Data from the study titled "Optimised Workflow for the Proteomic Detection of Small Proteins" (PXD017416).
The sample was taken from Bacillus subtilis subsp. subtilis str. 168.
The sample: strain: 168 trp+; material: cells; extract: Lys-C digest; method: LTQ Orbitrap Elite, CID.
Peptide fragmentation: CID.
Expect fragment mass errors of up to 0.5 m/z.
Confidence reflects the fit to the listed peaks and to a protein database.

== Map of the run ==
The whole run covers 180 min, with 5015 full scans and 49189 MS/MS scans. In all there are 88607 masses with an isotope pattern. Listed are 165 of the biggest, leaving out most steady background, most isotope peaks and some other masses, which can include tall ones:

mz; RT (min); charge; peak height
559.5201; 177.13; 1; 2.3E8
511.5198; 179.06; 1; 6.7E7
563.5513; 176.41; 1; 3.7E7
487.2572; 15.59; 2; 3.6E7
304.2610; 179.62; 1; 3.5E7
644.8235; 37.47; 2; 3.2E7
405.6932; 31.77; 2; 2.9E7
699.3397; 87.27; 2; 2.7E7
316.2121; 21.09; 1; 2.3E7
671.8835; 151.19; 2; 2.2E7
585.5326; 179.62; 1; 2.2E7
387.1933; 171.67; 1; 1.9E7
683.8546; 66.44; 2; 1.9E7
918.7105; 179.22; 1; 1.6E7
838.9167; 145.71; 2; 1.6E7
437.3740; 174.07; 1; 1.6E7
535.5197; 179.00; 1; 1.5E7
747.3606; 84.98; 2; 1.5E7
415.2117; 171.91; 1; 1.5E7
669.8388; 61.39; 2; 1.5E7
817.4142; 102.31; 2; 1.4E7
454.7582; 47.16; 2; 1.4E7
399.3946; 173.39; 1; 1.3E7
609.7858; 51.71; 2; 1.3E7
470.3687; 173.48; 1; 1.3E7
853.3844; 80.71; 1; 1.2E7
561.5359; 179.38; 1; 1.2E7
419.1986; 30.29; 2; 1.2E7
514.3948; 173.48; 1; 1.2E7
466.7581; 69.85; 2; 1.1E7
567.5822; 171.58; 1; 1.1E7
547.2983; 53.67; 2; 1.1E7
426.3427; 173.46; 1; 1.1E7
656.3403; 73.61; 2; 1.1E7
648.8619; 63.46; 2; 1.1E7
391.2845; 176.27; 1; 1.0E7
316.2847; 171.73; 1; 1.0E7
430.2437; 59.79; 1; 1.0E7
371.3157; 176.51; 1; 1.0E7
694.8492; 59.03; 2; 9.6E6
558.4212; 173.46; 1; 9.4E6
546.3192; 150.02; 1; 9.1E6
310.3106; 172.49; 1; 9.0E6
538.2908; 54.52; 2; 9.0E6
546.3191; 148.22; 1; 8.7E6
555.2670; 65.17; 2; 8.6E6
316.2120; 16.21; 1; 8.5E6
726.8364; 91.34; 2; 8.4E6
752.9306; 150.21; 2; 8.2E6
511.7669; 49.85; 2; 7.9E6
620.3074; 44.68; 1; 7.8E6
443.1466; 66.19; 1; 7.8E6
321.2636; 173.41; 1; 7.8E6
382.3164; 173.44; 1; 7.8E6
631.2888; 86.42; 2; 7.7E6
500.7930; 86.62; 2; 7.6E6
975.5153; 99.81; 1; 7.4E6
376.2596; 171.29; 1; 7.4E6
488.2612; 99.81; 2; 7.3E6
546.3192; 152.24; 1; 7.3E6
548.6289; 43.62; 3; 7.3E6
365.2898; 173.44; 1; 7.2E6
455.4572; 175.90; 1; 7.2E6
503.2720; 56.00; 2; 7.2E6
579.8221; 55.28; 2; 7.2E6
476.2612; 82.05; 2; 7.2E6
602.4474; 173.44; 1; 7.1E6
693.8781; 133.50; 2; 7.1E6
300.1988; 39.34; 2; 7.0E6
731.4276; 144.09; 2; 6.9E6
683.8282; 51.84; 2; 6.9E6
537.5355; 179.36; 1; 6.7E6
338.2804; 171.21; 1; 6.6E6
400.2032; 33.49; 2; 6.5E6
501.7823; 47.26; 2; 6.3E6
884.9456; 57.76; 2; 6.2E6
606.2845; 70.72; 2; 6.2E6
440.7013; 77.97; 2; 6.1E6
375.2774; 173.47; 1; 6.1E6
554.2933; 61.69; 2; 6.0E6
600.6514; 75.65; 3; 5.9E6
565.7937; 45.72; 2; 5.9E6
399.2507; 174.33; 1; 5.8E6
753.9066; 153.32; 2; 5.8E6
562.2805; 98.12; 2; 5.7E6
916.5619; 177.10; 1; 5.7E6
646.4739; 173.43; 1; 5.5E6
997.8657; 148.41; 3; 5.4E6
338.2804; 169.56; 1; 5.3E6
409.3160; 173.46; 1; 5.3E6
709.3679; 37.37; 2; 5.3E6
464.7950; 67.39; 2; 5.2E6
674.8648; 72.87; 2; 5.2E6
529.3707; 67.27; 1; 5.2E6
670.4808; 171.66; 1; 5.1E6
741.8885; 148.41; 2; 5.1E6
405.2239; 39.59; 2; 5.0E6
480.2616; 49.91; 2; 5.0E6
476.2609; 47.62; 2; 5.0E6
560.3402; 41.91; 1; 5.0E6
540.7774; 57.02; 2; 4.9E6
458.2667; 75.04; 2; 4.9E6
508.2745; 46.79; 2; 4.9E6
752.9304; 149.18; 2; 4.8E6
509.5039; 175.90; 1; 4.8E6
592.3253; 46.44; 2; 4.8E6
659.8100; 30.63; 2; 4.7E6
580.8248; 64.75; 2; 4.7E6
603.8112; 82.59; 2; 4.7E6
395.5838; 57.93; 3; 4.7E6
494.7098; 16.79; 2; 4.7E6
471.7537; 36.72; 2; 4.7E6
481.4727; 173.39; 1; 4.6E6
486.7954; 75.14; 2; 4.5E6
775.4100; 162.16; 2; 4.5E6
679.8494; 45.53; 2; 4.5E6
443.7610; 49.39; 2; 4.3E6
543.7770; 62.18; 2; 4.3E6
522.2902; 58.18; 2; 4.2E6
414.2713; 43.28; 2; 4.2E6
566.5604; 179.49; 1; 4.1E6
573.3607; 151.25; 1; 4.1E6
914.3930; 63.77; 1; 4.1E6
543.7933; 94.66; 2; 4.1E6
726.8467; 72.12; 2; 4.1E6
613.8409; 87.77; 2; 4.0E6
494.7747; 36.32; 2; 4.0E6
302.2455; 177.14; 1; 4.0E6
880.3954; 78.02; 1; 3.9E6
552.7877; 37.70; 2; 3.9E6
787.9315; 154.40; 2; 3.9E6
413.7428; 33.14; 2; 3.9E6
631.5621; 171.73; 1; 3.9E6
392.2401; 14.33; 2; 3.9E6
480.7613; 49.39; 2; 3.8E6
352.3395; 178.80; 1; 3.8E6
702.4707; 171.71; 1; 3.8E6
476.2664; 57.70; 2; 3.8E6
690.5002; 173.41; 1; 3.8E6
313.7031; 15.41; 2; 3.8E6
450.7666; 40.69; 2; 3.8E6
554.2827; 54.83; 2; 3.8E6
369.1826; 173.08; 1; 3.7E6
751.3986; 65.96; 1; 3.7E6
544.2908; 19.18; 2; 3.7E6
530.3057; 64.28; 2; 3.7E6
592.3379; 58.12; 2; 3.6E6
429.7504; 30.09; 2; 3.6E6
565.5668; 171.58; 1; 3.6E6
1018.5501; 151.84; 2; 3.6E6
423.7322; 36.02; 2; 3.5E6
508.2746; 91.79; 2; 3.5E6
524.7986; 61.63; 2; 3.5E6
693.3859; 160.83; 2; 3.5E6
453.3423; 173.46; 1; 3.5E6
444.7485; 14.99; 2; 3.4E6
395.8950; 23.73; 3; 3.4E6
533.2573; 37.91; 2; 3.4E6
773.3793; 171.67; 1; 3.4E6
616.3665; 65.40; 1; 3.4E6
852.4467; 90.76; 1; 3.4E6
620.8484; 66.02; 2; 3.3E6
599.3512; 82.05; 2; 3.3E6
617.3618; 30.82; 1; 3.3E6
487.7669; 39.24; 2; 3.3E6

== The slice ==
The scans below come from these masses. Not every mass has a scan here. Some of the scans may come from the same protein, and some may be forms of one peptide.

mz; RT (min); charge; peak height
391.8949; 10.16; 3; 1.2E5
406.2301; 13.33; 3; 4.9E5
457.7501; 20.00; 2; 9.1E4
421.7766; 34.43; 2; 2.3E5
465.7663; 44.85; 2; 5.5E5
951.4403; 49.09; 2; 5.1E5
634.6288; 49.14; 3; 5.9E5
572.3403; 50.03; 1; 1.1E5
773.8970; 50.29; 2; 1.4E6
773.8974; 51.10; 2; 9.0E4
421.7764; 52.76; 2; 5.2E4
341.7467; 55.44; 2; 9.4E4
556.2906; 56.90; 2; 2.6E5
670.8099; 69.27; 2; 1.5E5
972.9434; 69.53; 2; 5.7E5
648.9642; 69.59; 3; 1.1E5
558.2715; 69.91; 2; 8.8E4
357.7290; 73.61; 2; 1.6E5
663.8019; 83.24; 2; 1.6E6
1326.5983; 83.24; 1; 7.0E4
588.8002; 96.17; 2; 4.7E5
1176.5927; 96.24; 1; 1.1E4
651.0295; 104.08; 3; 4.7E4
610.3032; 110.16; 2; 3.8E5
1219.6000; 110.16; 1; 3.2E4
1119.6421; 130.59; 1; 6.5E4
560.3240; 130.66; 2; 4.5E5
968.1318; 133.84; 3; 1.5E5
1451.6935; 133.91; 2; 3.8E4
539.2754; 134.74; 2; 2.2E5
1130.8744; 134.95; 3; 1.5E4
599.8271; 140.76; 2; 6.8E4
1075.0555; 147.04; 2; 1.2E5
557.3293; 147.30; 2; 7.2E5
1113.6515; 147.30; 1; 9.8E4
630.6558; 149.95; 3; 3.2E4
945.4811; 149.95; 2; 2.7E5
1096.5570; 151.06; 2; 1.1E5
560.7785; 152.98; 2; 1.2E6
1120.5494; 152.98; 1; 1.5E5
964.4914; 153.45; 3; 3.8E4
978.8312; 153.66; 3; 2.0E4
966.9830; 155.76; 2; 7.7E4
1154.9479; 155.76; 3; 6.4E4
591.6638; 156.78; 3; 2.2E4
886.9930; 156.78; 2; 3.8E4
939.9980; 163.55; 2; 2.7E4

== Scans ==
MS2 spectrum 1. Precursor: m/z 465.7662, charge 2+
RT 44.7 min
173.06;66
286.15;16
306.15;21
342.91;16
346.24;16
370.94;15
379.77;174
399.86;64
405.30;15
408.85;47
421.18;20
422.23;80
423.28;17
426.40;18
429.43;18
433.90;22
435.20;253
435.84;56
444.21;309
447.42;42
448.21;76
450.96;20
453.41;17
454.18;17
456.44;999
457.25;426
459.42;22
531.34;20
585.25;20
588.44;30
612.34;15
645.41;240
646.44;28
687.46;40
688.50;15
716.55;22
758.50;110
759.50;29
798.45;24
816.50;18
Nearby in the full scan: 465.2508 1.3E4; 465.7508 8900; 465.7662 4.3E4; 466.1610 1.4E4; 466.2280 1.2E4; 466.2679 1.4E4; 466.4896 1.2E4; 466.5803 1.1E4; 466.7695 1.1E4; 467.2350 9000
Peak annotations: 173.06 = b1+, 346.24 = y3+, 379.77 = y7++, 444.21 = a4+, 456.44 = parent-H2O++, 459.42 = y4+, 585.25 = b5+, 588.44 = y5+, 645.41 = y6+, 646.44 = y6+ isotope, 758.50 = y7+, 759.50 = y7+ isotope
Suggested sequence: (+43.01)-EIGELAKK
Assignment confidence: 0.85
Also possible: none close
Protein: Dihydrolipoyllysine-residue succinyltransferase component of 2-oxoglutarate dehydrogenase complex (odhB, P16263)

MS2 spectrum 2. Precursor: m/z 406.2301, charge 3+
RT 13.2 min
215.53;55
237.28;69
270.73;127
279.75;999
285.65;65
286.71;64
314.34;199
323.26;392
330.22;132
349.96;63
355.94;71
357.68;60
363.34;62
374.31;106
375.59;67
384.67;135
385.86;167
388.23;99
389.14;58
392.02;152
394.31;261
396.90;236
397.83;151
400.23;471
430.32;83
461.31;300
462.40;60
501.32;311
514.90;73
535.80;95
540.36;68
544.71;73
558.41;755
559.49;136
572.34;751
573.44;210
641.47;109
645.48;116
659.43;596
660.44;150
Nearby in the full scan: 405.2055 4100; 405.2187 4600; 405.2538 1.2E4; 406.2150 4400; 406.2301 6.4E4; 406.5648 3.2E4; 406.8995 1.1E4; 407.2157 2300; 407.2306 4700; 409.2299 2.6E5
Peak annotations: 270.73 = y5-H2O++, 279.75 = y5++, 314.34 = y6-H2O++, 323.26 = y6++, 330.22 = b6++, 374.31 = y3+, 388.23 = b3+, 400.23 = parent-H2O+++, 461.31 = y4+, 462.40 = y4+ isotope, 501.32 = b4+, 535.80 = b10++, 540.36 = y5-H2O+, 558.41 = y5+, 559.49 = y5+ isotope, 572.34 = b5+, 573.44 = b5+ isotope, 645.48 = y6+, 659.43 = b6+, 660.44 = b6+ isotope
Suggested sequence: (+43.01)-SRTIASPSARK
Assignment confidence: 0.75
Also possible: none close
Protein: Dihydrolipoyllysine-residue succinyltransferase component of 2-oxoglutarate dehydrogenase complex (odhB, P16263), if the peptide is right

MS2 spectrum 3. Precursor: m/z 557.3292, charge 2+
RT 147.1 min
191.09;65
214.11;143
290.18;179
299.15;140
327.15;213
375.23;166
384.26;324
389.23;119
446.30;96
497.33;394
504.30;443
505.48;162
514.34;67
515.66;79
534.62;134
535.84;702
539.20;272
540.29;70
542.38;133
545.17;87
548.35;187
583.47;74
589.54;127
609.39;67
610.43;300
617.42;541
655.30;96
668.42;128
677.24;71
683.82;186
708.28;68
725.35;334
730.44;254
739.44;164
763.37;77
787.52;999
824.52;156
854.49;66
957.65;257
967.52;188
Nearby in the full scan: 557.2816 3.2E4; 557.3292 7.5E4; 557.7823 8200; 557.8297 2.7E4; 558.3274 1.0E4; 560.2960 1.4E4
Peak annotations: 214.11 = b2+, 299.15 = a3+, 327.15 = b3+, 375.23 = y3+, 384.26 = b4+, 497.33 = b5+, 504.30 = y4+, 505.48 = y4+ isotope, 548.35 = parent-H2O++, 610.43 = b6+, 617.42 = y5+, 730.44 = y6+, 739.44 = b7+, 787.52 = y7+, 854.49 = b8+, 957.65 = y9+, 967.52 = b9+
Suggested sequence: (+43.01)-LGLGLIEDIK
Assignment confidence: 0.90
Also possible: none close
Protein: Phosphopentomutase (drm, P46353)

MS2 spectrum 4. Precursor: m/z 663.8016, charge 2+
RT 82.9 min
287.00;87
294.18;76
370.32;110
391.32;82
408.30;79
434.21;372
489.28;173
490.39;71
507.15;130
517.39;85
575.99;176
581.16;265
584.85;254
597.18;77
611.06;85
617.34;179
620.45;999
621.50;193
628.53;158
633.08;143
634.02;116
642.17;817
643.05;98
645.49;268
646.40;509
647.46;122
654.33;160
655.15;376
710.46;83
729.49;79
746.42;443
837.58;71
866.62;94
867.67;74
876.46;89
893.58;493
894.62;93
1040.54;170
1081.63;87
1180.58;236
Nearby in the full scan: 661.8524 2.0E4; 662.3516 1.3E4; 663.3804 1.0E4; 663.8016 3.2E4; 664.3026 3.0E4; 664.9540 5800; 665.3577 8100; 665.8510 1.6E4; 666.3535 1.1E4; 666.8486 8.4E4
Peak annotations: 287.00 = b2+, 434.21 = b3+, 489.28 = y4+, 490.39 = y4+ isotope, 575.99 = y9-H2O++, 581.16 = b4+, 584.85 = y9++, 617.34 = y5+, 655.15 = parent-H2O++, 710.46 = b5+, 729.49 = y6-NH3+, 746.42 = y6+, 876.46 = y7-NH3+, 893.58 = y7+, 894.62 = y7+ isotope, 1040.54 = y8+, 1180.58 = b9+
Suggested sequence: (+43.01)-DQFFEQNEVK
Assignment confidence: 0.85
Also possible: none close
Protein: Dihydrolipoyllysine-residue succinyltransferase component of 2-oxoglutarate dehydrogenase complex (odhB, P16263)

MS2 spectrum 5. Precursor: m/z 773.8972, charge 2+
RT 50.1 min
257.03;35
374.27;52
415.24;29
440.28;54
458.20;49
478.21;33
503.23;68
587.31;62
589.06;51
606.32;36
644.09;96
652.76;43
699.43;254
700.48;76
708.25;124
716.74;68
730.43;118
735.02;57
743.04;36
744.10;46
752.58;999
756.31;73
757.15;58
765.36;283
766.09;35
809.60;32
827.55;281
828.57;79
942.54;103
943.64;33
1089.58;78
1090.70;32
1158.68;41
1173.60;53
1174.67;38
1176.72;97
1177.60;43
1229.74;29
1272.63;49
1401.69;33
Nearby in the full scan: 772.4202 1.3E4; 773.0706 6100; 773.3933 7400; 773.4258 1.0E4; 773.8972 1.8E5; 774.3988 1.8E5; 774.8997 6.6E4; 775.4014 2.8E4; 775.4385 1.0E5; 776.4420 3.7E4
Peak annotations: 374.27 = y3+, 440.28 = b4-H2O+, 458.20 = b4+, 503.23 = y4+, 587.31 = b5-H2O+, 589.06 = y10++, 644.09 = y11-H2O++, 699.43 = y6+, 700.48 = y6+ isotope, 708.25 = y12-H2O++ or y12-NH3++, 809.60 = y7-H2O+, 827.55 = y7+, 828.57 = y7+ isotope, 942.54 = y8+, 943.64 = y8+ isotope, 1089.58 = y9+, 1090.70 = y9+ isotope, 1158.68 = y10-H2O+, 1173.60 = b10+, 1174.67 = b10+ isotope, 1176.72 = y10+, 1177.60 = y10+ isotope, 1272.63 = b11+
Suggested sequence: (+43.01)-AQQSFDKPVEVQK
Assignment confidence: 0.85
Also possible: none close
Protein: Dihydrolipoyllysine-residue succinyltransferase component of 2-oxoglutarate dehydrogenase complex (odhB, P16263)

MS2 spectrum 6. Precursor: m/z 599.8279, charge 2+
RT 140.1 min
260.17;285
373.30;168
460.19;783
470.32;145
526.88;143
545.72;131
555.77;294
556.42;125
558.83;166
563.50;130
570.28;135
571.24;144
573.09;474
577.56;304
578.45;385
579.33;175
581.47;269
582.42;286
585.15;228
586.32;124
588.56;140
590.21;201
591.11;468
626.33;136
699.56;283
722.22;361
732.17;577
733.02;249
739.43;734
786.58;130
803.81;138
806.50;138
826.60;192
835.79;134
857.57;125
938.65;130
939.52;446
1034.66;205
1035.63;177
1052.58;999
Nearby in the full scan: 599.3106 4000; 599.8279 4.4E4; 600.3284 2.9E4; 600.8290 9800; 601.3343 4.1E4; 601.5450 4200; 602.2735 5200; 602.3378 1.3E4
Peak annotations: 260.17 = y2+, 373.30 = y3+, 460.19 = y4+, 470.32 = b8++, 526.88 = b9++, 591.11 = parent-H2O++, 626.33 = b5+, 739.43 = b6+, 939.52 = b8+, 1034.66 = b9-H2O+, 1052.58 = b9+
Suggested sequence: (+43.01)-YGKSFLSLLQ
Assignment confidence: 0.80
Also possible: YGK(+43.01)SFLSLLQ (0.05)
Protein: Phosphopentomutase (drm, P46353)

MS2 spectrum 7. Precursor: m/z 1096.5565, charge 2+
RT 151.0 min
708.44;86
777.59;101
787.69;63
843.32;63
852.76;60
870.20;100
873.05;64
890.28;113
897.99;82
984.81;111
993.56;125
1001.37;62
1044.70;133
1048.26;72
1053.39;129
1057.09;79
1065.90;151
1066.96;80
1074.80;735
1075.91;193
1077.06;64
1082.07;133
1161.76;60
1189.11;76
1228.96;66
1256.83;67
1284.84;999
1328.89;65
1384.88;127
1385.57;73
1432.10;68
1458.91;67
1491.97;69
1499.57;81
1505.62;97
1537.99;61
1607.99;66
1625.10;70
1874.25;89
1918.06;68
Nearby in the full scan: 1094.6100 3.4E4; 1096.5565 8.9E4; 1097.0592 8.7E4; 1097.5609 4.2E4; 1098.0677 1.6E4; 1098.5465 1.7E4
Peak annotations: 708.44 = b7+, 777.59 = b8-H2O+, 890.28 = b9-H2O+, 984.81 = y20-H2O++, 993.56 = y20++, 1074.80 = y10+, 1075.91 = y10+ isotope, 1284.84 = y12+, 1537.99 = y15-H2O+, 1918.06 = b18+
Suggested sequence: (+43.01)-YGNTSAASIPISLVEELEAGK
Assignment confidence: 0.40
Also possible: none close
Protein: Beta-ketoacyl-[acyl-carrier-protein] synthase III 1 (fabHA, O34746), if the peptide is right

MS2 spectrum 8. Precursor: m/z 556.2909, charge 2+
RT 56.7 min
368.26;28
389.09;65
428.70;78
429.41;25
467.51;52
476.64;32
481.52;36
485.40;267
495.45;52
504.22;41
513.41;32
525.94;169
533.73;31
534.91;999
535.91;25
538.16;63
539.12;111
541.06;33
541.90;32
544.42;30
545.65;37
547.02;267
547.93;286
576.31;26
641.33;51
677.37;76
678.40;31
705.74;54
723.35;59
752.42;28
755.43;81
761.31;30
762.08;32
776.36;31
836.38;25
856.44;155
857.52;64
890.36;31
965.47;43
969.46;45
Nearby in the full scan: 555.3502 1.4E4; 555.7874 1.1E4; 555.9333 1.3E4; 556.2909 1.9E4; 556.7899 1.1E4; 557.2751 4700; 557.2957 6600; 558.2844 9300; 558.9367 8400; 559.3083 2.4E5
Peak annotations: 428.70 = y7++, 485.40 = y8++, 504.22 = y4+, 547.02 = parent-H2O++, 641.33 = y5+, 723.35 = b6+, 755.43 = y6+, 836.38 = b7+, 856.44 = y7+, 857.52 = y7+ isotope, 965.47 = b8+, 969.46 = y8+
Suggested sequence: (+43.01)-VLTNHDLEK
Assignment confidence: 0.85
Also possible: none close
Protein: Beta-ketoacyl-[acyl-carrier-protein] synthase III 1 (fabHA, O34746)

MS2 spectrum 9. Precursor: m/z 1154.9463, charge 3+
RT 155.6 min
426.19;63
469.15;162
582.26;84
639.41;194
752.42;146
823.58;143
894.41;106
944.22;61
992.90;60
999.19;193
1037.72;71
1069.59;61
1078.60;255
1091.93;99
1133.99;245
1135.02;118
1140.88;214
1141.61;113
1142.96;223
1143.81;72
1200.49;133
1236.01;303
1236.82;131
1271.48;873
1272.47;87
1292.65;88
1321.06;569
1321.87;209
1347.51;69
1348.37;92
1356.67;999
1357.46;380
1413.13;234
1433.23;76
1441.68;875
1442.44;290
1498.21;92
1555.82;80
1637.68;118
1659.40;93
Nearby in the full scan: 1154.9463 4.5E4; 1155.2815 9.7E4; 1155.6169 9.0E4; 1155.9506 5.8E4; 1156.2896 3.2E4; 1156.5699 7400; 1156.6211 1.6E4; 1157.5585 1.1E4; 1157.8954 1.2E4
Peak annotations: 469.15 = b3+, 582.26 = b4+, 639.41 = b5+, 752.42 = b6+, 823.58 = b7+, 999.19 = y29+++, 1037.72 = y30+++, 1078.60 = y20++, 1091.93 = y31+++, 1133.99 = y21-H2O++, 1142.96 = y21++, 1200.49 = y22++, 1236.01 = y23++, 1271.48 = y24++, 1321.06 = y25++, 1356.67 = y26++, 1413.13 = y27++, 1441.68 = y28++, 1498.21 = y29++, 1555.82 = y30++
Suggested sequence: (+43.01)-FYDIGIAVAADEGLVVPVVRDADRLTFAGIEK
Assignment confidence: 0.40
Also possible: none close
Protein: Dihydrolipoyllysine-residue succinyltransferase component of 2-oxoglutarate dehydrogenase complex (odhB, P16263), if the peptide is right

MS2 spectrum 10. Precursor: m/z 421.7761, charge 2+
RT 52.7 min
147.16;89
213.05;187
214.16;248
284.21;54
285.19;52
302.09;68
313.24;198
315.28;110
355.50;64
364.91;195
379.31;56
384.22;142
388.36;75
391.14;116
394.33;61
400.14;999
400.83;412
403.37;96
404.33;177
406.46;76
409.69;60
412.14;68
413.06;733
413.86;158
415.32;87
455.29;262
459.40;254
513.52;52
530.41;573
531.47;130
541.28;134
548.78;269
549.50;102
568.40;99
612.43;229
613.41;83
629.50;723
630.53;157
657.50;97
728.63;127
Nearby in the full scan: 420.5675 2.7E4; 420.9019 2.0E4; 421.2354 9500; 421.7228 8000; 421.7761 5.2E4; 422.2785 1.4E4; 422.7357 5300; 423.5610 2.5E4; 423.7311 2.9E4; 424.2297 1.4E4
Peak annotations: 147.16 = y1+, 214.16 = b2+, 313.24 = b3+, 315.28 = y6++, 364.91 = y7++, 384.22 = b4+, 388.36 = y3+, 413.06 = parent-H2O++, 455.29 = b5+, 459.40 = y4+, 513.52 = y5-NH3+, 530.41 = y5+, 531.47 = y5+ isotope, 568.40 = b6+, 612.43 = y6-NH3+, 613.41 = y6-NH3+ isotope, 629.50 = y6+, 630.53 = y6+ isotope, 728.63 = y7+
Suggested sequence: (+43.01)-AVVAALKK
Assignment confidence: 0.85
Also possible: none close
Protein: Dihydrolipoyllysine-residue succinyltransferase component of 2-oxoglutarate dehydrogenase complex (odhB, P16263)

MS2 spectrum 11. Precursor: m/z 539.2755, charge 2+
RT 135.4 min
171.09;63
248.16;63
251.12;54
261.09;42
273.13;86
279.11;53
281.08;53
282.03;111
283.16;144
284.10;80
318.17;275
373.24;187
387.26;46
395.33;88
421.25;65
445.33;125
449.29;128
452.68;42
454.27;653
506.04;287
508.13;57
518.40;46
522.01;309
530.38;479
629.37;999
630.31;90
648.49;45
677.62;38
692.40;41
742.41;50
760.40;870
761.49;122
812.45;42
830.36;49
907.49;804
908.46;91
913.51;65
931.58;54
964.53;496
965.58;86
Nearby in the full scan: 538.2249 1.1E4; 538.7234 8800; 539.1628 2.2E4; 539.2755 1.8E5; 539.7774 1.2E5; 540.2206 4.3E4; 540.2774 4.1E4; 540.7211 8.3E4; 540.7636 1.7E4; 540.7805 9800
Peak annotations: 171.09 = b2+, 248.16 = y2+, 318.17 = b3+, 395.33 = y3+, 421.25 = a4+, 445.33 = y7-H2O++, 449.29 = b4+, 454.27 = y7++, 518.40 = b5-H2O+, 530.38 = parent-H2O++, 629.37 = y5+, 630.31 = y5+ isotope, 742.41 = y6-H2O+, 760.40 = y6+, 761.49 = y6+ isotope, 812.45 = b7-H2O+, 830.36 = b7+, 907.49 = y7+, 908.46 = y7+ isotope, 913.51 = b8-H2O+, 931.58 = b8+, 964.53 = y8+, 965.58 = y8+ isotope
Suggested sequence: LGFMSFFTK
Assignment confidence: 0.99
Also possible: none close
Protein: Dihydrolipoyllysine-residue succinyltransferase component of 2-oxoglutarate dehydrogenase complex (odhB, P16263)

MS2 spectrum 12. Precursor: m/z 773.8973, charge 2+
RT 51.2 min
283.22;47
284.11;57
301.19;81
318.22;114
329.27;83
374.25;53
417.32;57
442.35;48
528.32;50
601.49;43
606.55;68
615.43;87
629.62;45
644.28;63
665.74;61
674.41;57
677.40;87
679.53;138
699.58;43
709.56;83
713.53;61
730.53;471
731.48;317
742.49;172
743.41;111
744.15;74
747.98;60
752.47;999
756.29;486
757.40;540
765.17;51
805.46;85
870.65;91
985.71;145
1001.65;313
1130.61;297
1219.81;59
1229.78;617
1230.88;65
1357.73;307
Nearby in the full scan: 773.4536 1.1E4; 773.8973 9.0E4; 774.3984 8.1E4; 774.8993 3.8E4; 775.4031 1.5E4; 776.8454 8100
Peak annotations: -
Suggested sequence: no reliable match

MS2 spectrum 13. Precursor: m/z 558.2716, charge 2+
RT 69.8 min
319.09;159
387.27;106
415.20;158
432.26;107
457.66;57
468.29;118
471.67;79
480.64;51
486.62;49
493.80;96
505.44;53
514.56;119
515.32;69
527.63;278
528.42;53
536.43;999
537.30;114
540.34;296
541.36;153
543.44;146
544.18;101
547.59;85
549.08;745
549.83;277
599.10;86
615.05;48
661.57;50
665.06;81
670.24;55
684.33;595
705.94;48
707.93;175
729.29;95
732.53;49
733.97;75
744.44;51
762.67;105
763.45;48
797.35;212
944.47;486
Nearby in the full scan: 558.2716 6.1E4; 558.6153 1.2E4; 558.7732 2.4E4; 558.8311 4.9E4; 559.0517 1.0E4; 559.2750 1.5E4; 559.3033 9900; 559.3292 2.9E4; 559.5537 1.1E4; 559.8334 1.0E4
Peak annotations: 319.09 = b2+, 415.20 = b3-NH3+, 432.26 = b3+, 468.29 = y4+, 544.18 = b4-NH3+, 549.08 = parent-H2O++, 684.33 = y6+, 797.35 = y7+, 944.47 = y8+
Suggested sequence: (+43.01)-QFIESGTYK
Assignment confidence: 0.80
Also possible: none close
Protein: Beta-ketoacyl-[acyl-carrier-protein] synthase III 1 (fabHA, O34746), if the peptide is right

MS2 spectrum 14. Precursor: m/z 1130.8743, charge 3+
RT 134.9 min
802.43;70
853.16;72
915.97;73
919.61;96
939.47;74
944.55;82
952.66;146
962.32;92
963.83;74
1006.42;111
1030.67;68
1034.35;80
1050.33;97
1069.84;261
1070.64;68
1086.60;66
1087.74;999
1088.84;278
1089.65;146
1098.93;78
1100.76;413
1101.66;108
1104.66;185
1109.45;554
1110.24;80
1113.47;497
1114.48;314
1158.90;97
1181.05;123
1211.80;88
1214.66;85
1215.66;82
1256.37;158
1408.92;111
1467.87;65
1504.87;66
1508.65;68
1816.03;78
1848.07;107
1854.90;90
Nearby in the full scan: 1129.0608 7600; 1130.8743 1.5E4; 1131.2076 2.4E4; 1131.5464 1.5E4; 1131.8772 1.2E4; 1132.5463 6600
Peak annotations: -
Suggested sequence: unassigned

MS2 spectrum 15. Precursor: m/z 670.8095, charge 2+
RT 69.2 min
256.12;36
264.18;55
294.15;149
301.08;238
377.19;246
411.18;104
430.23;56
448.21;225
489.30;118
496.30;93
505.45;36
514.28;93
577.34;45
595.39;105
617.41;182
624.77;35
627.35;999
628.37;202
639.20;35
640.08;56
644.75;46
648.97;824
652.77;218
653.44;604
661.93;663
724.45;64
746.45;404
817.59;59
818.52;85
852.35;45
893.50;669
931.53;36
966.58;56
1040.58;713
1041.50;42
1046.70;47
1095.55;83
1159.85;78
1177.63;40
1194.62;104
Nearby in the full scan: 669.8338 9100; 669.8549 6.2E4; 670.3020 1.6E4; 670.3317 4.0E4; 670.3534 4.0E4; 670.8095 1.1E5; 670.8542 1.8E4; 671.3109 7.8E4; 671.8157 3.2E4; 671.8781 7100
Compared with scan 4, the neutral mass is about 14.02 Da heavier. The peaks in common include scan 4's y4+, y5+, y6+, y7+ and y8+. Moved by the same mass: that scan's b2+ to 301.08, b3+ to 448.21, b4+ to 595.39, b5+ to 724.45, b9+ to 1194.62.
Peak annotations: 301.08 = b2+, 430.23 = b3-H2O+, 448.21 = b3+, 489.30 = y4+, 577.34 = b4-H2O+, 595.39 = b4+, 617.41 = y5+, 661.93 = parent-H2O++, 724.45 = b5+, 746.45 = y6+, 852.35 = b6+, 893.50 = y7+, 966.58 = b7+, 1040.58 = y8+, 1041.50 = y8+ isotope, 1095.55 = b8+, 1177.63 = b9-NH3+, 1194.62 = b9+
Suggested sequence: (+57.02)-DQFFEQNEVK
Assignment confidence: 0.55
Also possible: none close
Protein: Dihydrolipoyllysine-residue succinyltransferase component of 2-oxoglutarate dehydrogenase complex (odhB, P16263), if the peptide is right

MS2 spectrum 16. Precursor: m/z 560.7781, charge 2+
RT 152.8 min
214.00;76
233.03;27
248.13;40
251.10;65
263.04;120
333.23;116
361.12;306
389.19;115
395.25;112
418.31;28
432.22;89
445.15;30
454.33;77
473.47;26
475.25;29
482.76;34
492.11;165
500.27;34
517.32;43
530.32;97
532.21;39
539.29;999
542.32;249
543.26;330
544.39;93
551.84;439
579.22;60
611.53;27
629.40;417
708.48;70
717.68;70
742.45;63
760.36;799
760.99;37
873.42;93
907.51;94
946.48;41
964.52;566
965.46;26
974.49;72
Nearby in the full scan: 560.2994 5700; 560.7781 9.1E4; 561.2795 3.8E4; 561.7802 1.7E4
Compared with scan 11, the neutral mass is about 43.01 Da heavier. Shared peaks include that scan's y2+, y3+, y5+, y6+, y7+, y7++ and y8+. Shifted by that mass: scan 11's b2+ to 214.00, b3+ to 361.12, b4+ to 492.11, b7+ to 873.42, b8+ to 974.49.
Peak annotations: 214.00 = b2+, 248.13 = y2+, 333.23 = a3+, 361.12 = b3+, 395.25 = y3+, 454.33 = y7++, 475.25 = b4-NH3+, 482.76 = y8++, 492.11 = b4+, 542.32 = y4+, 551.84 = parent-H2O++, 579.22 = b5+, 629.40 = y5+, 708.48 = b6-H2O+, 742.45 = y6-H2O+, 760.36 = y6+, 873.42 = b7+, 907.51 = y7+, 964.52 = y8+, 965.46 = y8+ isotope, 974.49 = b8+
Suggested sequence: (+43.01)-LGFMSFFTK
Assignment confidence: 0.85
Also possible: none close
Protein: Dihydrolipoyllysine-residue succinyltransferase component of 2-oxoglutarate dehydrogenase complex (odhB, P16263)

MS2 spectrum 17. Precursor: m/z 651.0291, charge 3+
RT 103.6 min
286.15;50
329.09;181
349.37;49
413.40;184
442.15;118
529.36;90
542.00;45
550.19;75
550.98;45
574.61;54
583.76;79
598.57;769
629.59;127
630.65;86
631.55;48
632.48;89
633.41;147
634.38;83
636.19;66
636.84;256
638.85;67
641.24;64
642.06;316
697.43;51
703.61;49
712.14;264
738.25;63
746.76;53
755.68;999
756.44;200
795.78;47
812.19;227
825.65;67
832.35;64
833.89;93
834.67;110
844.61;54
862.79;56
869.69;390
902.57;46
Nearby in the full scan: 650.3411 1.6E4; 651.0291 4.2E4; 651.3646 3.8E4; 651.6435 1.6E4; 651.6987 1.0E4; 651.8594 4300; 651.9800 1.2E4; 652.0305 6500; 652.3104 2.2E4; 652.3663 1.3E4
Peak annotations: 286.15 = y2-NH3+, 329.09 = b3+, 413.40 = y7++, 442.15 = b4+, 529.36 = b5+, 550.19 = y10++, 598.57 = y11++, 697.43 = b14++, 712.14 = y13++, 755.68 = y14++, 812.19 = y15++, 825.65 = y7+, 869.69 = y16++
Suggested sequence: (+43.01)-GIDLSQVPTGDPLGRVRK
Assignment confidence: 0.40
Also possible: none close
Protein: Dihydrolipoyllysine-residue succinyltransferase component of 2-oxoglutarate dehydrogenase complex (odhB, P16263), if the peptide is right

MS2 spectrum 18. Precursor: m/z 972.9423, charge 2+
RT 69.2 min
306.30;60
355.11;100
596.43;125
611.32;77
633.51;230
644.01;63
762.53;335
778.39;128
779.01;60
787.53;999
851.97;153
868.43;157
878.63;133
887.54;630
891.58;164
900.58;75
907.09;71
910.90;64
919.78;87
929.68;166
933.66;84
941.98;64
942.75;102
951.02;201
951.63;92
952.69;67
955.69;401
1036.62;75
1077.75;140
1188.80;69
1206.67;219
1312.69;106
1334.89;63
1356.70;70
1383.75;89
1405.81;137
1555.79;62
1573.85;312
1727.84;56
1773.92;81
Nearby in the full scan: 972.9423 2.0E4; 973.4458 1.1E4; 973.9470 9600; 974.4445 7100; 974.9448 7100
Peak annotations: 611.32 = b6+, 633.51 = y6+, 762.53 = y7+, 787.53 = y15++, 851.97 = y16++, 868.43 = b8+, 878.63 = y17-H2O++, 887.54 = y17++, 891.58 = y8+, 1036.62 = b10-H2O+, 1077.75 = y10+, 1188.80 = y11-H2O+, 1206.67 = y11+, 1312.69 = b12+, 1334.89 = y12+, 1383.75 = b13+, 1405.81 = y13+, 1555.79 = y15-H2O+, 1573.85 = y15+, 1727.84 = b16+, 1773.92 = y17+
Suggested sequence: (+43.01)-QAEPAAQEVSEEAQSEAK
Assignment confidence: 0.85
Also possible: none close
Protein: Dihydrolipoyllysine-residue succinyltransferase component of 2-oxoglutarate dehydrogenase complex (odhB, P16263)

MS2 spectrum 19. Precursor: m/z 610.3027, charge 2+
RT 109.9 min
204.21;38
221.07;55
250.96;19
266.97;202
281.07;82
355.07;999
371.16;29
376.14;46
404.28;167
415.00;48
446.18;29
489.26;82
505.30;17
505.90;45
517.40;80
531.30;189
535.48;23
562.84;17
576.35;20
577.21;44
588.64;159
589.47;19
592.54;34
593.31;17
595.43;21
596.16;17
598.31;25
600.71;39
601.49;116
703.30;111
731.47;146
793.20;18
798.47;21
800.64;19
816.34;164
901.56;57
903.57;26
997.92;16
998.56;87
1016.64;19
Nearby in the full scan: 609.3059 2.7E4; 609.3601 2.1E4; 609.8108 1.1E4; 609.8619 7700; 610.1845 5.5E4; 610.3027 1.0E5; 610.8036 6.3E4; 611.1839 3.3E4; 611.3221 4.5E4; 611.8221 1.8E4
Peak annotations: 204.21 = y2+, 376.14 = b3+, 404.28 = y4+, 489.26 = b4+, 517.40 = y5+, 531.30 = y10++, 598.31 = y6-H2O+, 601.49 = parent-H2O++, 703.30 = b6+, 731.47 = y7+, 798.47 = b7-H2O+, 816.34 = b7+, 901.56 = y9+, 903.57 = b8+, 998.56 = b9-H2O+
Suggested sequence: (+43.01)-DC(+57.02)GLDVISIGK
Assignment confidence: 0.90
Also possible: none close
Protein: Phosphopentomutase (drm, P46353)

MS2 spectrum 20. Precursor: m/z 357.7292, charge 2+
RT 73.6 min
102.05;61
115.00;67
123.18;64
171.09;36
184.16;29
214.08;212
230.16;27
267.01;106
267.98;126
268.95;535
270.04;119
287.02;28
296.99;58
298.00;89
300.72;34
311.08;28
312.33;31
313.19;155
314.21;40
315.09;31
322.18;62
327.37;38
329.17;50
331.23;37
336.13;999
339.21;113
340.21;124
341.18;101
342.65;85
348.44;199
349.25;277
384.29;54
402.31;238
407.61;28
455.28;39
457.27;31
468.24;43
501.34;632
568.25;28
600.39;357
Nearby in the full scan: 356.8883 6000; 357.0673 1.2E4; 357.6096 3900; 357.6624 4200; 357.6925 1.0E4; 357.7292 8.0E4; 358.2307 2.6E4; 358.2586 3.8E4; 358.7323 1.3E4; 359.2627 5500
Against scan 10, this peptide measures about 128.09 Da lighter. The peaks in common include that scan's b2+, b3+, b5+ and b6+. Moved by the same mass, divided by the ion's charge: scan 10's y4+ to 331.23 (y3+ here), y5+ to 402.31 (y4+ here), y6+ to 501.34 (y5+ here), y7+ to 600.39 (y6+ here), y7++ to 300.72 (y6++ here).
Peak annotations: 115.00 = b1+, 214.08 = b2+, 300.72 = y6++, 313.19 = b3+, 331.23 = y3+, 402.31 = y4+, 455.28 = b5+, 501.34 = y5+, 568.25 = b6+, 600.39 = y6+
Suggested sequence: (+43.01)-AVVAALK
Assignment confidence: 0.85
Also possible: none close
Protein: Dihydrolipoyllysine-residue succinyltransferase component of 2-oxoglutarate dehydrogenase complex (odhB, P16263)

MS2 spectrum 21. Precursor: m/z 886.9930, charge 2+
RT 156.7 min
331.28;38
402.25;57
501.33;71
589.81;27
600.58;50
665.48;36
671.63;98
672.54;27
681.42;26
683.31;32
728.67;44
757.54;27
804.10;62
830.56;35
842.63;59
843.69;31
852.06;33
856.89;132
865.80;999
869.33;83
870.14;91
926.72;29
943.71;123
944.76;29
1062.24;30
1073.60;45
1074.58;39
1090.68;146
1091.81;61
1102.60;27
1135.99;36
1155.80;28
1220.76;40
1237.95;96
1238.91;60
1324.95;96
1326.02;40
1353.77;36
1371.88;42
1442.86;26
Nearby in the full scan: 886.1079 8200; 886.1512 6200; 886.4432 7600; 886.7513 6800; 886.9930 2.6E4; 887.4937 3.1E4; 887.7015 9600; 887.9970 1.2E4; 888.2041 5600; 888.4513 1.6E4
Against scan 20, the neutral mass is about 1058.53 Da heavier. The peaks in common include scan 20's y3+, y4+, y5+ and y6+. Shifted by that mass: that scan's b3+ to 1371.88 (b12+ here).
Peak annotations: 331.28 = y3+, 402.25 = y4+, 501.33 = y5+, 600.58 = y6+, 665.48 = b6-H2O+, 671.63 = y7+, 672.54 = y7+ isotope, 683.31 = b6+, 728.67 = y13++, 842.63 = y8+, 843.69 = y8+ isotope, 926.72 = y9-NH3+, 943.71 = y9+, 944.76 = y9+ isotope, 1073.60 = y10-NH3+, 1074.58 = y10-NH3+ isotope, 1090.68 = y10+, 1091.81 = y10+ isotope, 1102.60 = b9+, 1155.80 = b10-H2O+, 1220.76 = y11-NH3+, 1237.95 = y11+, 1238.91 = y11+ isotope, 1324.95 = y12+, 1326.02 = y12+ isotope, 1353.77 = b12-H2O+, 1371.88 = b12+, 1442.86 = b13+
Suggested sequence: LGFMSFFTK(+43.01)AVVAALK
Assignment confidence: 0.90
Also possible: none close
Protein: Dihydrolipoyllysine-residue succinyltransferase component of 2-oxoglutarate dehydrogenase complex (odhB, P16263)

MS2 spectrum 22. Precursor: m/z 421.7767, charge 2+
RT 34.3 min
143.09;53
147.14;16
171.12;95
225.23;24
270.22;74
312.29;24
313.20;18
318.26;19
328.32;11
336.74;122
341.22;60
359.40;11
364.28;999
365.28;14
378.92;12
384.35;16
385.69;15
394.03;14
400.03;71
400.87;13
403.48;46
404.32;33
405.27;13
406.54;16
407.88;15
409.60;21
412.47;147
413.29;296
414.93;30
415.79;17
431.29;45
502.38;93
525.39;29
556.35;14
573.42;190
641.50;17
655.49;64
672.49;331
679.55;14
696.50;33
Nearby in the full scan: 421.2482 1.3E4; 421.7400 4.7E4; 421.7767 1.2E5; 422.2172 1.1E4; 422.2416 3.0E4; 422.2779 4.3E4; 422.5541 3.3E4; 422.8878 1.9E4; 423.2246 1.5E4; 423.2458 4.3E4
Peak annotations: 143.09 = a2+, 171.12 = b2+, 270.22 = b3+, 318.26 = y2+, 336.74 = y6++, 341.22 = b4+, 431.29 = y3+, 502.38 = y4+, 525.39 = b6+, 573.42 = y5+, 655.49 = y6-NH3+, 672.49 = y6+, 696.50 = b7+
Suggested sequence: AVVAALK(+43.01)K
Assignment confidence: 0.90
Also possible: none close
Protein: Dihydrolipoyllysine-residue succinyltransferase component of 2-oxoglutarate dehydrogenase complex (odhB, P16263)

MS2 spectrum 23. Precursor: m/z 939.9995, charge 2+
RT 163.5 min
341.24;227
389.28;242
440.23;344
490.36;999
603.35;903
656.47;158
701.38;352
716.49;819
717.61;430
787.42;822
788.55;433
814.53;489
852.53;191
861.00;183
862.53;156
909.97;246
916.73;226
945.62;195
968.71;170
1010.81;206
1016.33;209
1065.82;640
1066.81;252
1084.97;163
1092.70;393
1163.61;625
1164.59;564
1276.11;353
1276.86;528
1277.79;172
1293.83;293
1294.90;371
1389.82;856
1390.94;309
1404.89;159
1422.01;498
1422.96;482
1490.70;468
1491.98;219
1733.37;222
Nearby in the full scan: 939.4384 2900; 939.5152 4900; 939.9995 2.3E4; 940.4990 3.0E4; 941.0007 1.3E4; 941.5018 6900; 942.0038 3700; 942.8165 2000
Peak annotations: 341.24 = b3-H2O+, 389.28 = y3+, 440.23 = b4-H2O+, 490.36 = y4+, 603.35 = y5+, 701.38 = b6+, 716.49 = y6+, 717.61 = y6+ isotope, 787.42 = y7+, 788.55 = y7+ isotope, 814.53 = b7+, 861.00 = y15++, 916.73 = y8-H2O+, 945.62 = b8+, 1065.82 = y9+, 1066.81 = y9+ isotope, 1092.70 = b9+, 1163.61 = b10+, 1164.59 = b10+ isotope, 1276.86 = b11+, 1277.79 = b11+ isotope, 1293.83 = y11+, 1389.82 = b12+, 1390.94 = b12+ isotope, 1404.89 = y12-NH3+, 1422.01 = y12+, 1422.96 = y12+ isotope, 1490.70 = b13+
Suggested sequence: (+43.01)-DISVQDLMFALLTELK
Assignment confidence: 0.90
Also possible: none close
Protein: Octanoyl-[GcvH]:protein N-octanoyltransferase (lipL, P39648)

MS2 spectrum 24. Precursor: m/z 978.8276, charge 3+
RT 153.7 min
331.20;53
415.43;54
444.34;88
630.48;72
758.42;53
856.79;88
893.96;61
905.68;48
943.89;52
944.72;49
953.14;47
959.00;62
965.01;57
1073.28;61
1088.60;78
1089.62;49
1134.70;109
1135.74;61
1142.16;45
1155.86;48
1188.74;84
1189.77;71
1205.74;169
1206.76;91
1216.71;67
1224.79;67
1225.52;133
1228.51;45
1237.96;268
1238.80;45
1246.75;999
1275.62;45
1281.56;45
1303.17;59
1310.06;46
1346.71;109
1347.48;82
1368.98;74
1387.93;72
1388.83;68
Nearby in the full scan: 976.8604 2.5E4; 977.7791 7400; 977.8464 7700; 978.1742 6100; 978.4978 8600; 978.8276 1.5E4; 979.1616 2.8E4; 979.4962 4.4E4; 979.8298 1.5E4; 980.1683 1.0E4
Peak annotations: 331.20 = b3+, 415.43 = y3+, 444.34 = b4+, 630.48 = y5+, 856.79 = b17-H2O++, 905.68 = y7+, 1088.60 = b10+, 1089.62 = b10+ isotope, 1134.70 = y9+, 1135.74 = y9+ isotope, 1188.74 = y22-H2O++ or y10-NH3+, 1205.74 = y10+, 1206.76 = y10+ isotope, 1237.96 = y23-NH3++, 1387.93 = b13+, 1388.83 = b13+ isotope
Suggested sequence: AQMLPLADTFADIGATIADNFQTNK(+43.01)PK
Assignment confidence: 0.40
Also possible: none close
Protein: Phosphopentomutase (drm, P46353), if the peptide is right

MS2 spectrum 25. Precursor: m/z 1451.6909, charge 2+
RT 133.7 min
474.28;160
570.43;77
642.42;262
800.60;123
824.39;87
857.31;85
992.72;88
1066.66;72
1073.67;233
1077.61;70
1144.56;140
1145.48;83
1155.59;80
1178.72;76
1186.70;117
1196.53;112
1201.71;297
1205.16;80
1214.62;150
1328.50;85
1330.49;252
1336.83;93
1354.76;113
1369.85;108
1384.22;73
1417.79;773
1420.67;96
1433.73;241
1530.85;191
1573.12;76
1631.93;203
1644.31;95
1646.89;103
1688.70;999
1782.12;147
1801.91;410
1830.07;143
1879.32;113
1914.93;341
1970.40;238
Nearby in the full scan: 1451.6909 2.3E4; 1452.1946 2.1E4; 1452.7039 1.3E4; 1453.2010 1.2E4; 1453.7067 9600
Peak annotations: 474.28 = y4+, 642.42 = y6+, 800.60 = y8+, 1073.67 = y11+, 1144.56 = y12+, 1145.48 = y12+ isotope, 1155.59 = y24-H2O++, 1186.70 = a12+, 1196.53 = b12-H2O+, 1201.71 = y13+, 1205.16 = y25-H2O++, 1214.62 = b12+, 1330.49 = y14+, 1354.76 = b14-H2O+, 1417.79 = y15+, 1530.85 = y16+, 1573.12 = b16+, 1631.93 = y17+, 1688.70 = y18+, 1801.91 = y19+, 1830.07 = b19+, 1914.93 = y20+
Suggested sequence: DSGDTVQVGEIIGTISEGAGESSAPAPTEK
Assignment confidence: 0.90
Also possible: none close
Protein: Dihydrolipoyllysine-residue succinyltransferase component of 2-oxoglutarate dehydrogenase complex (odhB, P16263)

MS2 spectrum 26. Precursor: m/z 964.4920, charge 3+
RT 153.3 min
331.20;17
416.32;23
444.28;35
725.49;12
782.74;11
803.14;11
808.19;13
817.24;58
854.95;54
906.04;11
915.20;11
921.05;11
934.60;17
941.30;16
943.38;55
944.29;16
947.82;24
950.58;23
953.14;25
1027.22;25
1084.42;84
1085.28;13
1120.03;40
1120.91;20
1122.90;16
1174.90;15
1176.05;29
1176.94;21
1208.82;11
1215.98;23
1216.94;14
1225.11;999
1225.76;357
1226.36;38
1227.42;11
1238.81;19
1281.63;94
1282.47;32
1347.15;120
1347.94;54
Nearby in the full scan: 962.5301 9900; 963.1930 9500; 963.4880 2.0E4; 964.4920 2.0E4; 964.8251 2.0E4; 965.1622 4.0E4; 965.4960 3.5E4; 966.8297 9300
Peak annotations: 416.32 = a4+, 444.28 = b4+, 1084.42 = y20++, 1120.03 = y21++, 1176.05 = y22++, 1225.11 = y23++, 1281.63 = y24++, 1347.15 = y25++
Suggested sequence: AQMLPLADTFADIGATIADNFQTNKPK
Assignment confidence: 0.90
Also possible: none close
Protein: Phosphopentomutase (drm, P46353)

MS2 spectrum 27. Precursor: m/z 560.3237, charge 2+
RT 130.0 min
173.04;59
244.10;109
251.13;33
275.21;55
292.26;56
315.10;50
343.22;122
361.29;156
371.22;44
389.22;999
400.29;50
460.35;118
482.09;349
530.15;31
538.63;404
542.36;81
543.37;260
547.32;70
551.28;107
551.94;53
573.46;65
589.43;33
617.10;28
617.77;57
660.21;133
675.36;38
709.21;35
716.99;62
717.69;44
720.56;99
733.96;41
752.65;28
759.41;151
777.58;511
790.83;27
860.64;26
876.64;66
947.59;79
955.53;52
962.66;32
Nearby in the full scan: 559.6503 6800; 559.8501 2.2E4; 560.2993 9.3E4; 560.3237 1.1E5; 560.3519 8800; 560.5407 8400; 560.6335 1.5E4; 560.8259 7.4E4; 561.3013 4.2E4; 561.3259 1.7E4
Peak annotations: 173.04 = b1+, 244.10 = b2+, 343.22 = b3+, 361.29 = y3+, 389.22 = y7++, 400.29 = b4+, 460.35 = y4+, 547.32 = b5+, 551.28 = parent-H2O++, 573.46 = y5+, 660.21 = b6+, 720.56 = y6+, 759.41 = b7+, 777.58 = y7+, 876.64 = y8+, 947.59 = y9+, 955.53 = b9-H2O+
Suggested sequence: (+43.01)-EAVGFLVTIK
Assignment confidence: 0.90
Also possible: none close
Protein: Dihydrolipoyllysine-residue succinyltransferase component of 2-oxoglutarate dehydrogenase complex (odhB, P16263)

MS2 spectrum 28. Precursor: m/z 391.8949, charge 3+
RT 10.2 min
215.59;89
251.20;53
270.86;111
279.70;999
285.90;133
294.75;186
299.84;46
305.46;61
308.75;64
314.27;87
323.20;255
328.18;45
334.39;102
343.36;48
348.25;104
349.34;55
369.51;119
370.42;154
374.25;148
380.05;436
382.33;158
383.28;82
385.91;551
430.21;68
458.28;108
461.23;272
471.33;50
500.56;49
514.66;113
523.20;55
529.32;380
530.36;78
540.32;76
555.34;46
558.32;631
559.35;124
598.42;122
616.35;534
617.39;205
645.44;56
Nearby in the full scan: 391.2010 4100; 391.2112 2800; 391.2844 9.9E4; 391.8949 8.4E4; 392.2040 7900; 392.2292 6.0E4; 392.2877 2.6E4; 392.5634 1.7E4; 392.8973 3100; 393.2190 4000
Peak annotations: 279.70 = y5++, 308.75 = b6++, 314.27 = y6-H2O++, 323.20 = y6++, 328.18 = b3-NH3+, 348.25 = b7-H2O++, 374.25 = y3+, 385.91 = parent-H2O+++, 458.28 = b4+, 461.23 = y4+, 529.32 = b5+, 530.36 = b5+ isotope, 540.32 = y5-H2O+, 558.32 = y5+, 559.35 = y5+ isotope, 616.35 = b6+, 617.39 = b6+ isotope, 645.44 = y6+
Suggested sequence: SRTIASPSARK
Assignment confidence: 0.99
Also possible: none close
Protein: Dihydrolipoyllysine-residue succinyltransferase component of 2-oxoglutarate dehydrogenase complex (odhB, P16263)

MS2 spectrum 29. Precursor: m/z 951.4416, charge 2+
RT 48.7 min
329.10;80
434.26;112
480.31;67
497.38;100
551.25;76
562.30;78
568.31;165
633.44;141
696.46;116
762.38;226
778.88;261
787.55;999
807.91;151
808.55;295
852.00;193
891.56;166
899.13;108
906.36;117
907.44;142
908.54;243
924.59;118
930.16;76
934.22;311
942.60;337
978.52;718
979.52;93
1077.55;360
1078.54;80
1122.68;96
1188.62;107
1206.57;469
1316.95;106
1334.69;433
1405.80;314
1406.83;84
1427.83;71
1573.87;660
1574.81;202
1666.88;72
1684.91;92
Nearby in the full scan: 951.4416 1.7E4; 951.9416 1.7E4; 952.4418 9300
Relative to scan 18, the neutral mass is about 43.00 Da lighter. The peaks in common include scan 18's y8+, y10+, y11+, y12+, y13+, y15+, y15++ and y16++. Shifted by that mass: scan 18's b6+ to 568.31.
Peak annotations: 329.10 = b3+, 434.26 = y4+, 480.31 = b5-NH3+, 497.38 = b5+, 551.25 = b6-NH3+, 562.30 = y5+, 568.31 = b6+, 633.44 = y6+, 696.46 = b7+, 762.38 = y7+, 787.55 = y15++, 808.55 = b8-NH3+, 852.00 = y16++, 891.56 = y8+, 906.36 = b9-H2O+, 907.44 = b9-NH3+, 924.59 = b9+, 942.60 = parent-H2O++, 978.52 = y9+, 979.52 = y9+ isotope, 1077.55 = y10+, 1078.54 = y10+ isotope, 1122.68 = b11-H2O+, 1188.62 = y11-H2O+, 1206.57 = y11+, 1334.69 = y12+, 1405.80 = y13+, 1406.83 = y13+ isotope, 1573.87 = y15+, 1574.81 = y15+ isotope, 1666.88 = b16-H2O+, 1684.91 = b16+ or y16-H2O+
Suggested sequence: QAEPAAQEVSEEAQSEAK
Assignment confidence: 0.99
Also possible: none close
Protein: Dihydrolipoyllysine-residue succinyltransferase component of 2-oxoglutarate dehydrogenase complex (odhB, P16263)

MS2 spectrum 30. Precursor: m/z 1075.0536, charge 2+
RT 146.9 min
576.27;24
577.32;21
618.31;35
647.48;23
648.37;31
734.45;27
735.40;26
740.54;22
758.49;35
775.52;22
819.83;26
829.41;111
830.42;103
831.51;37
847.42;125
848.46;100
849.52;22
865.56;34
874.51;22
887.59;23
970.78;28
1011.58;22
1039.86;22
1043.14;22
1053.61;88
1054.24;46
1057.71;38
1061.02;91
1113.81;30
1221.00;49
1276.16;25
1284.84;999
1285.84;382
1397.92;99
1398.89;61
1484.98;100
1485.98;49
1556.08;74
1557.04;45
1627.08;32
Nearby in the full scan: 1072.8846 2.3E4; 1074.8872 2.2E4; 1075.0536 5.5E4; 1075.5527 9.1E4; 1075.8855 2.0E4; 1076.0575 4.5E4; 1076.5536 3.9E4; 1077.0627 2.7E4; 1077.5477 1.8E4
Peak annotations: 576.27 = b6-H2O+, 647.48 = b7-H2O+, 648.37 = b7-NH3+, 734.45 = b8-H2O+, 758.49 = y7-NH3+, 775.52 = y7+, 847.42 = b9-H2O+, 865.56 = b9+, 874.51 = y8+, 970.78 = y9-NH3+, 1284.84 = y12+, 1285.84 = y12+ isotope, 1397.92 = y13+, 1398.89 = y13+ isotope, 1484.98 = y14+, 1556.08 = y15+, 1557.04 = y15+ isotope, 1627.08 = y16+
Suggested sequence: YGNTSAASIPISLVEELEAGK
Assignment confidence: 0.90
Also possible: none close
Protein: Beta-ketoacyl-[acyl-carrier-protein] synthase III 1 (fabHA, O34746)

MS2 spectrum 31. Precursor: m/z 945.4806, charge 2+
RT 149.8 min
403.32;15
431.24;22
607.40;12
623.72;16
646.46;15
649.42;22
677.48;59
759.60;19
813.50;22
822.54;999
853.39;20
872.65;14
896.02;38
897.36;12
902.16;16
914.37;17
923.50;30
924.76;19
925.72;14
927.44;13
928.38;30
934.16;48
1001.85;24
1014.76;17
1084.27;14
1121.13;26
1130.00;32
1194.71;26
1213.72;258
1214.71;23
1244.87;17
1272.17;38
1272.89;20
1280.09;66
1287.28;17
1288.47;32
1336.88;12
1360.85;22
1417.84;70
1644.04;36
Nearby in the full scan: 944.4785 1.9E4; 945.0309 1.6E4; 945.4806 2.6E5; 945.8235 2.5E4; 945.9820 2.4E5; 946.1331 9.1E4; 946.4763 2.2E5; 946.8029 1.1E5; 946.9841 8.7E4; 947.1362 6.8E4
Peak annotations: 646.46 = y5+, 649.42 = a6+, 677.48 = b6+, 759.60 = y6+, 813.50 = y14-H2O++, 822.54 = y14++, 872.65 = y7+, 896.02 = y15++, 1001.85 = y8+, 1213.72 = y10+, 1214.71 = y10+ isotope, 1360.85 = y11+, 1417.84 = y12+, 1644.04 = y14+
Suggested sequence: VFPEGFPDELLQELEK
Assignment confidence: 0.99
Also possible: none close
Protein: Phosphopentomutase (drm, P46353)

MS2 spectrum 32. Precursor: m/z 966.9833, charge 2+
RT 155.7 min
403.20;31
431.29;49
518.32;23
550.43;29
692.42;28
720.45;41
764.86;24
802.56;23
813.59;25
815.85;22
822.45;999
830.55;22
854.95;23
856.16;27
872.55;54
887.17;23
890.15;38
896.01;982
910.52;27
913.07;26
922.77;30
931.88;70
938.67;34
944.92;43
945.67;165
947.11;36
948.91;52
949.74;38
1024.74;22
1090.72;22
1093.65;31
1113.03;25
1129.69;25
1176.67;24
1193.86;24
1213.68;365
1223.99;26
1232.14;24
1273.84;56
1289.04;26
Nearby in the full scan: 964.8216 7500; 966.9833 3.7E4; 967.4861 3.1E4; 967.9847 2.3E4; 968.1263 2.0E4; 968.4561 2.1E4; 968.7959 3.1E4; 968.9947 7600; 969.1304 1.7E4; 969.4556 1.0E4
Peak annotations: 518.32 = y4+, 692.42 = a6+, 720.45 = b6+, 822.45 = y14++, 872.55 = y7+, 896.01 = y15++, 1213.68 = y10+
Suggested sequence: (+43.01)-VFPEGFPDELLQELEK
Assignment confidence: 0.40
Also possible: none close
Protein: Phosphopentomutase (drm, P46353), if the peptide is right

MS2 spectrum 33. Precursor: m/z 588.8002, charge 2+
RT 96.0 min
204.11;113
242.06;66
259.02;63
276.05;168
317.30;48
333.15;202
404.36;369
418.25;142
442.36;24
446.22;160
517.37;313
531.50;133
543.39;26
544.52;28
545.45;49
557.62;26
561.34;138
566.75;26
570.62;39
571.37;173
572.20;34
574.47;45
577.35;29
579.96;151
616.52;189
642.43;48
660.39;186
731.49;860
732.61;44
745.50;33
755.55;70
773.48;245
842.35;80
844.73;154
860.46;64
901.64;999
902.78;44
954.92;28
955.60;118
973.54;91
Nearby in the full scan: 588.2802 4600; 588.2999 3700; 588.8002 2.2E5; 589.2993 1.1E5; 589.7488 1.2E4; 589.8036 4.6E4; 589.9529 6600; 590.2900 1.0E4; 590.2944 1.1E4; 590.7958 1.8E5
Against scan 19, this peptide measures about 43.00 Da lighter. The peaks in common include that scan's y2+, y4+, y5+, y7+, y9+ and y10++. Moved by the same mass: that scan's b3+ to 333.15, b4+ to 446.22, b6+ to 660.39, b7+ to 773.48, b8+ to 860.46.
Peak annotations: 204.11 = y2+, 276.05 = b2+, 317.30 = y3+, 333.15 = b3+, 404.36 = y4+, 418.25 = a4+, 442.36 = y9-H2O++, 446.22 = b4+, 517.37 = y5+, 531.50 = y10++, 543.39 = b5-H2O+, 561.34 = b5+, 579.96 = parent-H2O++, 616.52 = y6+, 642.43 = b6-H2O+, 660.39 = b6+, 731.49 = y7+, 732.61 = y7+ isotope, 745.50 = a7+, 755.55 = b7-H2O+, 773.48 = b7+, 842.35 = b8-H2O+, 844.73 = y8+, 860.46 = b8+, 901.64 = y9+, 902.78 = y9+ isotope, 955.60 = b9-H2O+, 973.54 = b9+
Suggested sequence: DC(+57.02)GLDVISIGK
Assignment confidence: 0.99
Also possible: none close
Protein: Phosphopentomutase (drm, P46353)

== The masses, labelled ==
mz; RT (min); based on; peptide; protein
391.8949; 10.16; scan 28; SRTIASPSARK; odhB
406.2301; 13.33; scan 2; (+43.01)-SRTIASPSARK (uncertain); odhB, if the peptide is right
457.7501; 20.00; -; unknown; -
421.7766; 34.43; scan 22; AVVAALK(+43.01)K; odhB
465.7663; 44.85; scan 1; (+43.01)-EIGELAKK; odhB
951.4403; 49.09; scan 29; QAEPAAQEVSEEAQSEAK; odhB
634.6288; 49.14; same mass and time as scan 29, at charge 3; QAEPAAQEVSEEAQSEAK; odhB
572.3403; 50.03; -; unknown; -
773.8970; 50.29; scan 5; (+43.01)-AQQSFDKPVEVQK; odhB
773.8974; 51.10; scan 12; unknown; -
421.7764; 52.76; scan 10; (+43.01)-AVVAALKK; odhB
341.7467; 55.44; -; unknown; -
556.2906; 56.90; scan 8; (+43.01)-VLTNHDLEK; fabHA
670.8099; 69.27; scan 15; (+57.02)-DQFFEQNEVK (uncertain); odhB, if the peptide is right
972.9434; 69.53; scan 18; (+43.01)-QAEPAAQEVSEEAQSEAK; odhB
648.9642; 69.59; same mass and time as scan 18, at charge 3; (+43.01)-QAEPAAQEVSEEAQSEAK; odhB
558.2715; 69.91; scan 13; (+43.01)-QFIESGTYK (uncertain); fabHA, if the peptide is right
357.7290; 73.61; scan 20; (+43.01)-AVVAALK; odhB
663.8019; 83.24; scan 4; (+43.01)-DQFFEQNEVK; odhB
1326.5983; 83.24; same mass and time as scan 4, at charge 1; (+43.01)-DQFFEQNEVK; odhB
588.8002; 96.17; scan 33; DC(+57.02)GLDVISIGK; drm
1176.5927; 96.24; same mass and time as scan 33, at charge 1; DC(+57.02)GLDVISIGK; drm
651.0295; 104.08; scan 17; (+43.01)-GIDLSQVPTGDPLGRVRK (only a guess); odhB, if the peptide is right
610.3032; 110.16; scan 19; (+43.01)-DC(+57.02)GLDVISIGK; drm
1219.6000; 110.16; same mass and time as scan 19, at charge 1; (+43.01)-DC(+57.02)GLDVISIGK; drm
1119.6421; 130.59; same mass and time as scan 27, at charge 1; (+43.01)-EAVGFLVTIK; odhB
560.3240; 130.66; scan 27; (+43.01)-EAVGFLVTIK; odhB
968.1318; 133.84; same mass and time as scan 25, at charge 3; DSGDTVQVGEIIGTISEGAGESSAPAPTEK; odhB
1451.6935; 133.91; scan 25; DSGDTVQVGEIIGTISEGAGESSAPAPTEK; odhB
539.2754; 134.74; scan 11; LGFMSFFTK; odhB
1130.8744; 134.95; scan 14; unknown; -
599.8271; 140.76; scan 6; (+43.01)-YGKSFLSLLQ (site uncertain); drm
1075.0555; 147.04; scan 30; YGNTSAASIPISLVEELEAGK; fabHA
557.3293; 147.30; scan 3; (+43.01)-LGLGLIEDIK; drm
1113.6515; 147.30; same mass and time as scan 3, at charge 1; (+43.01)-LGLGLIEDIK; drm
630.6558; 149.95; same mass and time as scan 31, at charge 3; VFPEGFPDELLQELEK; drm
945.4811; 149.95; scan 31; VFPEGFPDELLQELEK; drm
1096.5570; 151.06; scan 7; (+43.01)-YGNTSAASIPISLVEELEAGK (only a guess); fabHA, if the peptide is right
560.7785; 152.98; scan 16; (+43.01)-LGFMSFFTK; odhB
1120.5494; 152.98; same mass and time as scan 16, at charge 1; (+43.01)-LGFMSFFTK; odhB
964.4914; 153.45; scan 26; AQMLPLADTFADIGATIADNFQTNKPK; drm
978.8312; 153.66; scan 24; AQMLPLADTFADIGATIADNFQTNK(+43.01)PK (only a guess); drm, if the peptide is right
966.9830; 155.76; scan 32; (+43.01)-VFPEGFPDELLQELEK (only a guess); drm, if the peptide is right
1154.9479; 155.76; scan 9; (+43.01)-FYDIGIAVAADEGLVVPVVRDADRLTFAGIEK (only a guess); odhB, if the peptide is right
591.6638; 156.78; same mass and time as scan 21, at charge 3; LGFMSFFTK(+43.01)AVVAALK; odhB
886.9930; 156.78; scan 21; LGFMSFFTK(+43.01)AVVAALK; odhB
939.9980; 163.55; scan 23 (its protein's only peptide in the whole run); (+43.01)-DISVQDLMFALLTELK; lipL (rests on one peptide)

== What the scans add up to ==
- Scans 1, 4, 5, 10, 11, 16, 18, 20, 21, 22, 25, 27, 28 and 29: 11 peptides of Dihydrolipoyllysine-residue succinyltransferase component of 2-oxoglutarate dehydrogenase complex (odhB, P16263). These scans cover residues 61-90, 102-130, 179-191, 233-259, 309-316 and 395-404 of its 417 residues. Scans 2, 9, 15 and 17 may belong here too.
- Scans 3, 6, 19, 26, 31 and 33: 5 peptides of Phosphopentomutase (drm, P46353). These scans cover residues 54-63, 105-120, 232-242 and 358-394 of its 394 residues. Scans 24 and 32 may belong here too.
- Scans 8 and 30: 2 peptides of Beta-ketoacyl-[acyl-carrier-protein] synthase III 1 (fabHA, O34746). These scans cover residues 16-24 and 265-285 of its 312 residues. Scans 7 and 13 may belong here too.